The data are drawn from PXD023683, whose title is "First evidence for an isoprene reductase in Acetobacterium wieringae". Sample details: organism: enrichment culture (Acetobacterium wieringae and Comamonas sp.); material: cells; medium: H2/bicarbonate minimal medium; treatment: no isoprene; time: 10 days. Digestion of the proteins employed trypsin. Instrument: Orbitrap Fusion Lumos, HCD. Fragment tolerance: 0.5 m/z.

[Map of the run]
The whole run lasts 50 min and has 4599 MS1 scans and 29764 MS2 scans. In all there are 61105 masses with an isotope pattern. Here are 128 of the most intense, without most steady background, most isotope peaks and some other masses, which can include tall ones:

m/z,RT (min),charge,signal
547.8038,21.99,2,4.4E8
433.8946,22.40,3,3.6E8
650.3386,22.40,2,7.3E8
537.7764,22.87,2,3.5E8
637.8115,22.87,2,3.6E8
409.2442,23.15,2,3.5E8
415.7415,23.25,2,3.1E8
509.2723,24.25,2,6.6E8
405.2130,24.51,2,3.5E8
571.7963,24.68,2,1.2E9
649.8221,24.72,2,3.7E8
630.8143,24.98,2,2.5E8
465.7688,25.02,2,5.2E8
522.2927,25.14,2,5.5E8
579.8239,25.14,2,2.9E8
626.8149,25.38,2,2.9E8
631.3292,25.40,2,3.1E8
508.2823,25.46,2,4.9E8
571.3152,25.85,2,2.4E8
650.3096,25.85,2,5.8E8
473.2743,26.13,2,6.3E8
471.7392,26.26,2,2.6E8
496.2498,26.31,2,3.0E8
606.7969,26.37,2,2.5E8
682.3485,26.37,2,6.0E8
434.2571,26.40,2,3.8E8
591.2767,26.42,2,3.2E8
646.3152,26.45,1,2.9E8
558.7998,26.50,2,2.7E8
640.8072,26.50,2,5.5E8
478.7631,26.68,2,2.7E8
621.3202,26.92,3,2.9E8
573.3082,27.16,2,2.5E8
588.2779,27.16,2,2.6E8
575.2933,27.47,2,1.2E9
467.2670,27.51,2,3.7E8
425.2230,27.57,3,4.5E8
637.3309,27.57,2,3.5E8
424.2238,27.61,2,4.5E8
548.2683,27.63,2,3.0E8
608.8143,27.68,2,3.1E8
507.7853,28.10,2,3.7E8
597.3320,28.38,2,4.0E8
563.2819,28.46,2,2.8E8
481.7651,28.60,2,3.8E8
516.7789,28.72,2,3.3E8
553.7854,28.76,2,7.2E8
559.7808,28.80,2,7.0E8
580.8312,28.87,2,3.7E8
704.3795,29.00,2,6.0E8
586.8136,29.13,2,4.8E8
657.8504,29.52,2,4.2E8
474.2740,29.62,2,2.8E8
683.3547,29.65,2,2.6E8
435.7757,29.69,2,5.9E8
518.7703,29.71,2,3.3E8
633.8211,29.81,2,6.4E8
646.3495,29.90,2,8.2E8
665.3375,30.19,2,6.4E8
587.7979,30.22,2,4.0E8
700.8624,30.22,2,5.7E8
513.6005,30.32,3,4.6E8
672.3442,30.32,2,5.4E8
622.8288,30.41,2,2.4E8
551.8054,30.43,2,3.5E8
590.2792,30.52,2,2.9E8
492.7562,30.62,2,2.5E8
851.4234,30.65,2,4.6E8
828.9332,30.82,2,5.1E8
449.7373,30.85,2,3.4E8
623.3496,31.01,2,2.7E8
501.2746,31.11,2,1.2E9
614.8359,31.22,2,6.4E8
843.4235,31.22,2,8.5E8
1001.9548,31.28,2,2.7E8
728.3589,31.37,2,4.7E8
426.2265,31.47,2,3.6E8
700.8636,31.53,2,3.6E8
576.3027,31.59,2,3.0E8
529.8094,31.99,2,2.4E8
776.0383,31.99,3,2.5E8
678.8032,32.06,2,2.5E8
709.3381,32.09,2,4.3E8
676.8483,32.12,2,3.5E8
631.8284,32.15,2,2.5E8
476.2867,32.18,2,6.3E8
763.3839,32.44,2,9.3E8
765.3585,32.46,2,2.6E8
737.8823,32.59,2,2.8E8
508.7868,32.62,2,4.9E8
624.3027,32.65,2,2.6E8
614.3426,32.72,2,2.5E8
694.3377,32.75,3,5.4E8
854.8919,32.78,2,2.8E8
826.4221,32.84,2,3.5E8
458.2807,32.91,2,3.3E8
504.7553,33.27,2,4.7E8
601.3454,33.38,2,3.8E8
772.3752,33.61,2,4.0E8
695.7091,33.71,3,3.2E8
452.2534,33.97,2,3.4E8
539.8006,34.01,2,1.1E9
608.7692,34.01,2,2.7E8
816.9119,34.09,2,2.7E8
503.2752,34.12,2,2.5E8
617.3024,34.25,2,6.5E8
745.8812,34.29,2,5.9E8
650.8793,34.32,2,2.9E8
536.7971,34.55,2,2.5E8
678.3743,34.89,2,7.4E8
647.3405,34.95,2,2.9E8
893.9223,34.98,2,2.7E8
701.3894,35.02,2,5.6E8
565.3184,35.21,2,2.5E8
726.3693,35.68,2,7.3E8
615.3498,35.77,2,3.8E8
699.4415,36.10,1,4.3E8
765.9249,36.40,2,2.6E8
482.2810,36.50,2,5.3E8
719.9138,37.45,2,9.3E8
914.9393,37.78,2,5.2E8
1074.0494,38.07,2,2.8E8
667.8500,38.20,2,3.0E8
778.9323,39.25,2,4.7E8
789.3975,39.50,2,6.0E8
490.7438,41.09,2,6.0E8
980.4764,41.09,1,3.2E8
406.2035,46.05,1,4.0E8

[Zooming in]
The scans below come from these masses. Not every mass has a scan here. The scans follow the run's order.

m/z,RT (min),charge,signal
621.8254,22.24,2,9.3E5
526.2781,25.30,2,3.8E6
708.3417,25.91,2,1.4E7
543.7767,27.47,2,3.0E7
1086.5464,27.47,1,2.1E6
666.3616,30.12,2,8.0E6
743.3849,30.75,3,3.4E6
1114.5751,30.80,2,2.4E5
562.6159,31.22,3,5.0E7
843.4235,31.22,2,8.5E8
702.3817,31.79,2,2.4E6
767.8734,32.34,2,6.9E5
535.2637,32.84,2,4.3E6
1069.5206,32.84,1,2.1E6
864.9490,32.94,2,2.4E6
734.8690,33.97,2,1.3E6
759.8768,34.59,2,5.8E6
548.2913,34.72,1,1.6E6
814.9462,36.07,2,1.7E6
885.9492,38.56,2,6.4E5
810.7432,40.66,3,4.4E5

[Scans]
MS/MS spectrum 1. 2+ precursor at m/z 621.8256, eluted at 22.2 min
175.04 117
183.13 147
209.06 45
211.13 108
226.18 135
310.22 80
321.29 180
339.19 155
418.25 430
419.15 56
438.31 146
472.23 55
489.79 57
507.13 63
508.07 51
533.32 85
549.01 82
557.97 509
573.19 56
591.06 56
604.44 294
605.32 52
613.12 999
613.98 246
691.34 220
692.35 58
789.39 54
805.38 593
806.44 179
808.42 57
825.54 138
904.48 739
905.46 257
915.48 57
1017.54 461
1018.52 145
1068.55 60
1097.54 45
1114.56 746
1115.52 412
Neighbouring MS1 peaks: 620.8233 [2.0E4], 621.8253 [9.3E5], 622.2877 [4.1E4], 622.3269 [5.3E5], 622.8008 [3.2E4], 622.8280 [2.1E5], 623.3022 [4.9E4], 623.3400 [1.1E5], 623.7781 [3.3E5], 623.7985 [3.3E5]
Shortlist:
  KPIVNSADAGDR 0.99
Explained peaks: y1 (175.04); b2-NH3 (209.06); b2 (226.18); b3-H2O (321.29); b3 (339.19); y4 (418.25); y4 13C (419.15); b4 (438.31); y5 (533.32); y11-H2O 2+ (549.01); y11 2+ (557.97); y6 (604.44); y6 13C (605.32); parent-H2O 2+ (613.12); y7 (691.34); y8 (805.38); y8 13C (806.44); b8-NH3 (808.42); b8 (825.54); y9 (904.48); y9 13C (905.46); y10 (1017.54); y10 13C (1018.52); b11 (1068.55); y11-NH3 (1097.54); y11 (1114.56); y11 13C (1115.52)

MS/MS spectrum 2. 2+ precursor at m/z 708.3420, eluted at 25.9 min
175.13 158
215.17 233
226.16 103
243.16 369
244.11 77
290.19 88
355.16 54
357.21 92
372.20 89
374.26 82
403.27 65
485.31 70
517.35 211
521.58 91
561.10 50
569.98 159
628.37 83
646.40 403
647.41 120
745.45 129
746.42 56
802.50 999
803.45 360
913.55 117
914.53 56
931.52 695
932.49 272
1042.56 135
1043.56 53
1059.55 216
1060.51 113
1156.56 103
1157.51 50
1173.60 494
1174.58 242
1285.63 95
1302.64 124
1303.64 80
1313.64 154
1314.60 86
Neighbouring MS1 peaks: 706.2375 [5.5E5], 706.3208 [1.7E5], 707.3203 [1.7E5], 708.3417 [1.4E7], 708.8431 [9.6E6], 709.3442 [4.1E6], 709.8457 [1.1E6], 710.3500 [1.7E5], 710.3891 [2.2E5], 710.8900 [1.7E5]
Shortlist:
  IENQEGVENIDR 0.99
Explained peaks: y1 (175.13); a2 (215.17); b2-NH3 (226.16); b2 (243.16); y2 (290.19); b3 (357.21); y3 (403.27); b4 (485.31); y4 (517.35); y5-H2O (628.37); y5 (646.40); y5 13C (647.41); y6 (745.45); y6 13C (746.42); y7 (802.50); y7 13C (803.45); y8-H2O (913.55); y8 (931.52); y8 13C (932.49); y9-NH3 (1042.56); y9-NH3 13C (1043.56); y9 (1059.55); y9 13C (1060.51); y10-NH3 (1156.56); y10-NH3 13C (1157.51); y10 (1173.60); y10 13C (1174.58); y11-NH3 (1285.63); y11 (1302.64); y11 13C (1303.64)

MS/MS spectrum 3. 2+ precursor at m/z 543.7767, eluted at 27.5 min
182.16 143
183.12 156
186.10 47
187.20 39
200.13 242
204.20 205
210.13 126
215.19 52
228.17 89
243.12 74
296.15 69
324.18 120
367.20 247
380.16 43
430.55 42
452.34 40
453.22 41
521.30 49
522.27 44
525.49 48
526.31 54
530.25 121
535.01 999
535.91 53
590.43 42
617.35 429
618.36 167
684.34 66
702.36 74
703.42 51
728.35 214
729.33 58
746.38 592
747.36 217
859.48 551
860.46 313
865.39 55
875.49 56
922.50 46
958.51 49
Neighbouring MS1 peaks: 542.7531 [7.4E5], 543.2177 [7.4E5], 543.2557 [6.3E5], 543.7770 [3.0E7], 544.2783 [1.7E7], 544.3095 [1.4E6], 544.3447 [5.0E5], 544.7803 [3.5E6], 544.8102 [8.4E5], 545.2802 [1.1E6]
Shortlist:
  QVIESYYGK 0.99
Explained peaks: y2-H2O (186.10); a2 (200.13); y2 (204.20); b2-H2O (210.13); b2 (228.17); b3-NH3 (324.18); y3 (367.20); b4-H2O (452.34); b4-NH3 (453.22); y4 (530.25); parent-H2O 2+ (535.01); y5 (617.35); y5 13C (618.36); b6-H2O (702.36); y6-H2O (728.35); y6 (746.38); y6 13C (747.36); y7 (859.48); y7 13C (860.46); b7-H2O (865.39); b8-H2O (922.50); y8 (958.51)

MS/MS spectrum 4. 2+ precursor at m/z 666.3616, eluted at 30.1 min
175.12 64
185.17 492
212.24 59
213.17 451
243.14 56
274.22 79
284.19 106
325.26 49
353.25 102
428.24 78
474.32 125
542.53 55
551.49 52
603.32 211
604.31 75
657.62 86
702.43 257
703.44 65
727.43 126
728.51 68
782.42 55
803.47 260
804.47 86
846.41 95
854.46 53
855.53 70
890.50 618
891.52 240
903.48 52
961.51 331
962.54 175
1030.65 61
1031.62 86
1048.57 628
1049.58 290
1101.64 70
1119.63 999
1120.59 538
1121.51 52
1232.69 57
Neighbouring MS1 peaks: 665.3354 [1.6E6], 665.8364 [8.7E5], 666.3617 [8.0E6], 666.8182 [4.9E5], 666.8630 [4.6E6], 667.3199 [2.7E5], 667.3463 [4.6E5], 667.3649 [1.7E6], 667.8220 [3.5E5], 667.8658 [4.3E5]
Shortlist:
  VLASASTVEAEVR 0.99
Explained peaks: y1 (175.12); a2 (185.17); b2 (213.17); y2 (274.22); b3 (284.19); b4-H2O (353.25); y4 (474.32); y11-H2O 2+ (551.49); y5 (603.32); y5 13C (604.31); parent-H2O 2+ (657.62); y6 (702.43); y6 13C (703.44); y7 (803.47); y7 13C (804.47); y8 (890.50); y8 13C (891.52); y9 (961.51); y9 13C (962.54); y10-NH3 (1031.62); y10 (1048.57); y10 13C (1049.58); y11-H2O (1101.64); y11 (1119.63); y11 13C (1120.59); y12 (1232.69)

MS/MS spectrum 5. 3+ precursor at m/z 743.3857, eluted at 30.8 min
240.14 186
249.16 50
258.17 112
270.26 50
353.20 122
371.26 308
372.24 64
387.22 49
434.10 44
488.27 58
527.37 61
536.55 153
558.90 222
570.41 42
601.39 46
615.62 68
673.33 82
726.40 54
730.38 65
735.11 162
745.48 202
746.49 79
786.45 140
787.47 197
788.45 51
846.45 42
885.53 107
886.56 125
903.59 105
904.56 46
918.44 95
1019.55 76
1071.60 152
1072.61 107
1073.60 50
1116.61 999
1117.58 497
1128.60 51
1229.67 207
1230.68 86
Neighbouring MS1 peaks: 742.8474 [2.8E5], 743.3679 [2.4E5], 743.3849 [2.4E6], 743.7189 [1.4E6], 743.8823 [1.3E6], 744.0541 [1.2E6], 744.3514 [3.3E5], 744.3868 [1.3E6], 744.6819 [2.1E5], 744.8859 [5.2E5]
Shortlist:
  KADGSVDIVNTGPAGTPLTTADK 0.99
Explained peaks: b4 (372.24); y11-H2O 2+ (527.37); y11 2+ (536.55); b12-H2O 2+ (570.41); y13 2+ (615.62); b7 (673.33); y7 (745.48); y7 13C (746.49); b8 (786.45); y8 (846.45); b9 or y18 2+ (885.53); y9-NH3 (886.56); y9 (903.59); y9 13C (904.56); y11 (1071.60); y11 13C (1072.61); y12 (1128.60); y13 (1229.67); y13 13C (1230.68)

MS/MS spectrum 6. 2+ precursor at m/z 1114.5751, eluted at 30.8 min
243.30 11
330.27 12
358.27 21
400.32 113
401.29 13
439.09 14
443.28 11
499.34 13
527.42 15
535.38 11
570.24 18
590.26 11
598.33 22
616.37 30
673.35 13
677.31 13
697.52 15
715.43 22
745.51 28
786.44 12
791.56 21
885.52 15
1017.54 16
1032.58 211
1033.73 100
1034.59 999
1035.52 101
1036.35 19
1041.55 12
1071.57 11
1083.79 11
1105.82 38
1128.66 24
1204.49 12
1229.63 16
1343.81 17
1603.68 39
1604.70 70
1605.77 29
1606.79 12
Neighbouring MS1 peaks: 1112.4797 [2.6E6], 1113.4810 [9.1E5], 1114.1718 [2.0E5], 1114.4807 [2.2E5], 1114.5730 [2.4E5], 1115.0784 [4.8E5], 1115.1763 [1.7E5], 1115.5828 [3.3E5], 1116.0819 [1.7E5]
The same neutral mass as scan 5, in a different charge state and at about the same time. The peaks in common include that scan's b7, b8, y7 and y12.
Shortlist:
  KADGSVDIVNTGPAGTPLTTADK 0.90
Explained peaks: y5 (535.38); b7 (673.35); y7 (745.51); b8 (786.44); b22-H2O 2+ (1032.58); parent-H2O 2+ (1105.82); y12 (1128.66)

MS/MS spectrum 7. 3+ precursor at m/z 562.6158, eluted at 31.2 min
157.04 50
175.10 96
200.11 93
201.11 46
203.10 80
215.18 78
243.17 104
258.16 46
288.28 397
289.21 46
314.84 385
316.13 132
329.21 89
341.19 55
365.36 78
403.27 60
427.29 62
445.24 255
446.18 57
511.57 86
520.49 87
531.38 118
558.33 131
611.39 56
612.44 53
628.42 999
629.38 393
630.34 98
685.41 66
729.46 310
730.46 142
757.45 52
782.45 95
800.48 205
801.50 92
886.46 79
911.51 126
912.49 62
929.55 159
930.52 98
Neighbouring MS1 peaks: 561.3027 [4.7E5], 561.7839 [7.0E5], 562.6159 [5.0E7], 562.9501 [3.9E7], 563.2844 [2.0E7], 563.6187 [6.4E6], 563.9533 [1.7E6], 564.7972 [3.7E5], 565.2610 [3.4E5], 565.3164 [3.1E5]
Shortlist:
  SDIEIAQEATPQDIR 0.99
Explained peaks: y1 or a2 (175.10); b2 (203.10); y2 (288.28); y5 2+ (314.84); b3 (316.13); y6 2+ (365.36); y3 (403.27); b4-H2O (427.29); b4 (445.24); b4 13C (446.18); y9-H2O 2+ (520.49); y4 (531.38); b5 (558.33); y5 (628.42); y6 (729.46); y6 13C (730.46); b7 (757.45); y7-H2O (782.45); y7 (800.48); y7 13C (801.50); b8 (886.46); y8-H2O (911.51); y8 (929.55); y8 13C (930.52)

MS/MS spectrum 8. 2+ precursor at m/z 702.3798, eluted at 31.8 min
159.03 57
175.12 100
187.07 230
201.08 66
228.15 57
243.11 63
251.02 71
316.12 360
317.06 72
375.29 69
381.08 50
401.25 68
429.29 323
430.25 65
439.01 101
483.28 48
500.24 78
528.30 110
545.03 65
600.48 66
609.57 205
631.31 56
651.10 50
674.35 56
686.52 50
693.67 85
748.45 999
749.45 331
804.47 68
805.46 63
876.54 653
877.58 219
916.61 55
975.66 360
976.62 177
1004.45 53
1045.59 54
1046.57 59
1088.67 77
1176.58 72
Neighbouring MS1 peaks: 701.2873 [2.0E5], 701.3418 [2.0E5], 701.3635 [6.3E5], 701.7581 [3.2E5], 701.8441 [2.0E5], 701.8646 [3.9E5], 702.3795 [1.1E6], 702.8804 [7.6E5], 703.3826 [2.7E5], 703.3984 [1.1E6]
Shortlist:
  GEELVKPIYAER 0.99
Explained peaks: a2 (159.03); y1 (175.12); b2 (187.07); b3 (316.12); y3 (375.29); a4 (401.25); b4 (429.29); b4 13C (430.25); y7 2+ (439.01); a5 (500.24); b5 (528.30); y9 2+ (545.03); y10-H2O 2+ (600.48); y10 2+ (609.57); parent-H2O 2+ (693.67); y6 (748.45); y6 13C (749.45); y7 (876.54); y7 13C (877.58); y8 (975.66); y8 13C (976.62); y9 (1088.67)

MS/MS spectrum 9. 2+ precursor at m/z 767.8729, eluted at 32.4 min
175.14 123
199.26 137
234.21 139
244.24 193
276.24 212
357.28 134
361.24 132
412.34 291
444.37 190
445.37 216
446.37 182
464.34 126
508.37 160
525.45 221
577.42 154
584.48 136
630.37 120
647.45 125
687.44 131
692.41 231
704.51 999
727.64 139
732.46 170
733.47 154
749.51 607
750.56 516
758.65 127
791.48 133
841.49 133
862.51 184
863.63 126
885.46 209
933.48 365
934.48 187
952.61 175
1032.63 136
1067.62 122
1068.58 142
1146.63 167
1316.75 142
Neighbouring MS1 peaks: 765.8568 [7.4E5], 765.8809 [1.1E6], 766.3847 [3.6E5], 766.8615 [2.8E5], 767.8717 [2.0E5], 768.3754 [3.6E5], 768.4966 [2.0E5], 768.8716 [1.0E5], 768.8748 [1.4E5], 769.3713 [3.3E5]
Shortlist:
  AM(+15.99)GLNVAAVDIDDSK 0.99
Explained peaks: y2 (234.21); b3 (276.24); a4 (361.24); y4 (464.34); y5 (577.42); b6-H2O (584.48); y12 2+ (630.37); y6 (692.41); y14 2+ (732.46); y7 (791.48); y8 (862.51); y8 13C (863.63); y9 (933.48); y9 13C (934.48); y10 (1032.63); y11 (1146.63); y13 (1316.75)

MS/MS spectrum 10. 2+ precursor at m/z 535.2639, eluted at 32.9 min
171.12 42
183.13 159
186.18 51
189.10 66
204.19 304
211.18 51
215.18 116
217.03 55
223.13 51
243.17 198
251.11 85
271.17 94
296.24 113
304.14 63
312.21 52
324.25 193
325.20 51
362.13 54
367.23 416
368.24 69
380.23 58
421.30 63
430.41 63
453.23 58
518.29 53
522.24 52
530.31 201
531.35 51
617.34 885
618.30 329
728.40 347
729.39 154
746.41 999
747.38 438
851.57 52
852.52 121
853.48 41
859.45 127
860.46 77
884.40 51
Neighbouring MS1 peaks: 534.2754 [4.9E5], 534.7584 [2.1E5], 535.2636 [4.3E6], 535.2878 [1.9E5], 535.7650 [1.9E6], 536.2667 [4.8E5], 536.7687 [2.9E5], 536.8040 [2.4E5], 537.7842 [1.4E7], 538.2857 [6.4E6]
Against scan 3, the neutral mass is about 17.03 Da lighter. Shared peaks include that scan's y2, y3, y4, y5, y6 and y7. Shifted by that mass: scan 3's b2 to 211.18.
Shortlist:
  (-17.03)-QVIESYYGK 0.99
Explained peaks: a2 (183.13); y2-H2O (186.18); y2 (204.19); b2 (211.18); a3 (296.24); b3 (324.25); y3 (367.23); y3 13C (368.24); y7-H2O 2+ (421.30); y7 2+ (430.41); b4 (453.23); b5-H2O (522.24); y4 (530.31); y4 13C (531.35); y5 (617.34); y5 13C (618.30); y6 (746.41); y6 13C (747.38); y7 (859.45); y7 13C (860.46)

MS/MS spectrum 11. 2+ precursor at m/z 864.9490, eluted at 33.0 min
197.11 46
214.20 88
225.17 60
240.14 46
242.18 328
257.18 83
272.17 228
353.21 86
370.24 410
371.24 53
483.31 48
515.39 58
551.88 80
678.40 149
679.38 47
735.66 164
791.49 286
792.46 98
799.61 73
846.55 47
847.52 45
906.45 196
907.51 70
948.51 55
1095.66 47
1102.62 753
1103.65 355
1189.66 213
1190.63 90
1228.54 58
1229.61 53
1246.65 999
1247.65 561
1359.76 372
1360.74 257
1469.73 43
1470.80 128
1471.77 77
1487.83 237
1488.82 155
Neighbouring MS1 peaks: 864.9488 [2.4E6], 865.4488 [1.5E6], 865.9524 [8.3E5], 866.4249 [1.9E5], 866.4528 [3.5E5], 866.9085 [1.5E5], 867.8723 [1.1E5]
Shortlist:
  IQQIGSPVDIYNEPR 0.99
Explained peaks: a2 (214.20); b2-NH3 (225.17); b2 (242.18); y2 (272.17); b3-NH3 (353.21); b3 (370.24); b3 13C (371.24); b4 (483.31); y4 (515.39); y9 2+ (551.88); y5 (678.40); y5 13C (679.38); y13-H2O 2+ (735.66); y6 (791.49); y6 13C (792.46); y14-H2O 2+ (799.61); y7 (906.45); y7 13C (907.51); y9 (1102.62); y9 13C (1103.65); y10 (1189.66); y10 13C (1190.63); y11-H2O (1228.54); y11 (1246.65); y11 13C (1247.65); y12 (1359.76); y12 13C (1360.74); y13-H2O (1469.73); y13-NH3 (1470.80); y13-NH3 13C (1471.77); y13 (1487.83); y13 13C (1488.82)

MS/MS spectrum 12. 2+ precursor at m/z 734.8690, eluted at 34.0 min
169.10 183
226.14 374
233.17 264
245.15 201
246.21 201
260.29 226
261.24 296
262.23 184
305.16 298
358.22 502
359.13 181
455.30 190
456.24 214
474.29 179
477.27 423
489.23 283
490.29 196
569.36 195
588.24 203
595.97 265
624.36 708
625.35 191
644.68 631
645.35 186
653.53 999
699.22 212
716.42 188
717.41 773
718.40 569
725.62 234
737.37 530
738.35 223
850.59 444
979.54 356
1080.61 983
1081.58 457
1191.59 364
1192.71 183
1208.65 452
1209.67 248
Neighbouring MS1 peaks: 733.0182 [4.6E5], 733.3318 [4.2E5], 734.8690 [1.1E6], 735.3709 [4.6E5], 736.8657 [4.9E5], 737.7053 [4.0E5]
Shortlist:
  YPQTEIIFGDGTK 0.99
Explained peaks: a2 (233.17); b2 (261.24); y3 (305.16); y5 (477.27); b4 (490.29); y11-H2O 2+ (595.97); y6 (624.36); y6 13C (625.35); y12 2+ (653.53); y7 (737.37); y7 13C (738.35); y8 (850.59); y9 (979.54); y10 (1080.61); y10 13C (1081.58); y11-NH3 (1191.59); y11-NH3 13C (1192.71); y11 (1208.65); y11 13C (1209.67)

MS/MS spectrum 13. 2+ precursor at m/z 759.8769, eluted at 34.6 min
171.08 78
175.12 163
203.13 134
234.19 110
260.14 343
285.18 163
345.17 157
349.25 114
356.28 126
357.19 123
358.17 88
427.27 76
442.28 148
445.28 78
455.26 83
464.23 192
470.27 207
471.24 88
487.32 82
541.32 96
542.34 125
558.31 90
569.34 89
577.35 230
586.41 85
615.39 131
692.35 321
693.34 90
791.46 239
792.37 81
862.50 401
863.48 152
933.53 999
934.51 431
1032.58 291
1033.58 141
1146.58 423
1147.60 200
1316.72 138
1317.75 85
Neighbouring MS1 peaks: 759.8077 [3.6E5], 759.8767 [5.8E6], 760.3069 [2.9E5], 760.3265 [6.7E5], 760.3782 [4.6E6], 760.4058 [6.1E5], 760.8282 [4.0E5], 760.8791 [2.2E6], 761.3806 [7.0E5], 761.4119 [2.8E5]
Compared with scan 9, the neutral mass is about 15.99 Da lighter. Shared peaks include scan 9's y5, y6, y7, y8, y9, y10, y11 and y13. Moved by the same mass: that scan's b3 to 260.14.
Shortlist:
  AMGLNVAAVDIDDSK 0.99
Explained peaks: a2 (175.12); b2 (203.13); y2 (234.19); b3 (260.14); a4 (345.17); y3 (349.25); y4 (464.23); b5-NH3 (470.27); b5-NH3 13C (471.24); b5 (487.32); a6 (558.31); b6-NH3 (569.34); y5 (577.35); b6 (586.41); y6 (692.35); y6 13C (693.34); y7 (791.46); y7 13C (792.37); y8 (862.50); y8 13C (863.48); y9 (933.53); y9 13C (934.51); y10 (1032.58); y10 13C (1033.58); y11 (1146.58); y11 13C (1147.60); y13 (1316.72); y13 13C (1317.75)

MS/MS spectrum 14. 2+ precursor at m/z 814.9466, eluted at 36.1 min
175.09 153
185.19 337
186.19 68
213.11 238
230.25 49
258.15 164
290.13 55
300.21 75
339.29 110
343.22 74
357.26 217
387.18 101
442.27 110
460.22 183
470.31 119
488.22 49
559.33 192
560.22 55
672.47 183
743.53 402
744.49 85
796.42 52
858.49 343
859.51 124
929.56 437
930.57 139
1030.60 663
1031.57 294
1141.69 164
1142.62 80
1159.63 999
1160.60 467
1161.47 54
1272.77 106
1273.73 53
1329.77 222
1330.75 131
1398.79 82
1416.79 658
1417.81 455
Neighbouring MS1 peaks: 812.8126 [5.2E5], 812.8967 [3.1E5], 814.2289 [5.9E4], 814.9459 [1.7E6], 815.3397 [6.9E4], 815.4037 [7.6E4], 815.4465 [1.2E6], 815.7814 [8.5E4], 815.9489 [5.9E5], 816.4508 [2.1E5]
Shortlist:
  VISGIETADAIVAVDR 0.99
Explained peaks: y1 (175.09); a2 (185.19); b2 (213.11); y2 (290.13); b3 (300.21); b4-H2O (339.29); b4 (357.26); y4-H2O or a5 (442.27); y4 (460.22); b5 (470.31); y5 (559.33); y5 13C (560.22); y6 (672.47); y7 (743.53); y7 13C (744.49); y8 (858.49); y8 13C (859.51); y9 (929.56); y9 13C (930.57); y10 (1030.60); y10 13C (1031.57); a12 or y11-H2O (1141.69); y11 (1159.63); y11 13C (1160.60); y12 (1272.77); y12 13C (1273.73); y13 (1329.77); y13 13C (1330.75); y14-H2O (1398.79); y14 (1416.79); y14 13C (1417.81)

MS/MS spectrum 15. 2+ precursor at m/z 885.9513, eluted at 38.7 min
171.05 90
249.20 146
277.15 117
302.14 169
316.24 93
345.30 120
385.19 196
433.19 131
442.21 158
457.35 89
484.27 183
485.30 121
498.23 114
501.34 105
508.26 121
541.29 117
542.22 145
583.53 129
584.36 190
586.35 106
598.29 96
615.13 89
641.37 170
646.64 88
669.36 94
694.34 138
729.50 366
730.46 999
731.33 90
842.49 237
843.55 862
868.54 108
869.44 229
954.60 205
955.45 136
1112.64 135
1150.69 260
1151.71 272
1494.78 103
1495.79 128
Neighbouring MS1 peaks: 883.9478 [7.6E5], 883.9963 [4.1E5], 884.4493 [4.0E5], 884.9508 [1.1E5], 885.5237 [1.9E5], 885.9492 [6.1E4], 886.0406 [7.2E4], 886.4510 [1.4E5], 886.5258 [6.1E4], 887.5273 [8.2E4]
Shortlist:
  IYSGAEPVFIEGDVFK 0.70
Explained peaks: a2 (249.20); b2 (277.15); y4 (508.26); y6 (694.34); y8 (954.60); y8 13C (955.45); y10 (1150.69); y14 (1494.78)

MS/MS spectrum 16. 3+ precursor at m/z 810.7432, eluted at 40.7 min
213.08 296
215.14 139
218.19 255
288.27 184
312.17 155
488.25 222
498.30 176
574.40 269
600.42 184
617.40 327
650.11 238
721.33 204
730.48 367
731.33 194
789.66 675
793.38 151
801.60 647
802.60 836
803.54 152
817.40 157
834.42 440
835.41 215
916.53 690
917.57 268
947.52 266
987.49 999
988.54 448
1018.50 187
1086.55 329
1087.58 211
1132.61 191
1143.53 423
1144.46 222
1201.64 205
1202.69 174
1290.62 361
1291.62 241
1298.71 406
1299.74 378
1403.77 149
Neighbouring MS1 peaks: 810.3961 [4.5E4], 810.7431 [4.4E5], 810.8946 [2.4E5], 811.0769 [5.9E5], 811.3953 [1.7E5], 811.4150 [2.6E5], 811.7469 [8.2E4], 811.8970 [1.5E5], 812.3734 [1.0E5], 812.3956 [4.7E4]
Shortlist:
  DNSKEFLIANPDVADAIEAEIR 0.99
Explained peaks: b2-NH3 (213.08); y2 (288.27); y4 (488.25); b5 (574.40); y5-NH3 (600.42); y5 (617.40); y12 2+ (650.11); b6 (721.33); y6 (730.48); y6 13C (731.33); y7 (801.60); b7-NH3 (817.40); b7 (834.42); b7 13C (835.41); y8 (916.53); y8 13C (917.57); b8 (947.52); y9 (987.49); y9 13C (988.54); b9 (1018.50); y10 (1086.55); y10 13C (1087.58); b10 (1132.61); y11 (1201.64); y11 13C (1202.69); y12 (1298.71); y12 13C (1299.74)

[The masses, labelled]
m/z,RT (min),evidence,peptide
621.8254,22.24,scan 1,KPIVNSADAGDR
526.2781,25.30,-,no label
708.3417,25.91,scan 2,IENQEGVENIDR
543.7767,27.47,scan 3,QVIESYYGK
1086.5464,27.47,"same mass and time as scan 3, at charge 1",QVIESYYGK
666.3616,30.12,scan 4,VLASASTVEAEVR
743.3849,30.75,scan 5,KADGSVDIVNTGPAGTPLTTADK
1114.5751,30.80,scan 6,KADGSVDIVNTGPAGTPLTTADK
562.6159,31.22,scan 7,SDIEIAQEATPQDIR
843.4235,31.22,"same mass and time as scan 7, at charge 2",SDIEIAQEATPQDIR
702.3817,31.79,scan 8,GEELVKPIYAER
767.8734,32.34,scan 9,AM(+15.99)GLNVAAVDIDDSK
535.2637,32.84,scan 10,(-17.03)-QVIESYYGK
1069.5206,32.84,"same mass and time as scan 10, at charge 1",(-17.03)-QVIESYYGK
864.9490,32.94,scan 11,IQQIGSPVDIYNEPR
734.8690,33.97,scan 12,YPQTEIIFGDGTK
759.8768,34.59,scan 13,AMGLNVAAVDIDDSK
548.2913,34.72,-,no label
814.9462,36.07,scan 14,VISGIETADAIVAVDR
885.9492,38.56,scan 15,IYSGAEPVFIEGDVFK (uncertain)
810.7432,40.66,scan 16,DNSKEFLIANPDVADAIEAEIR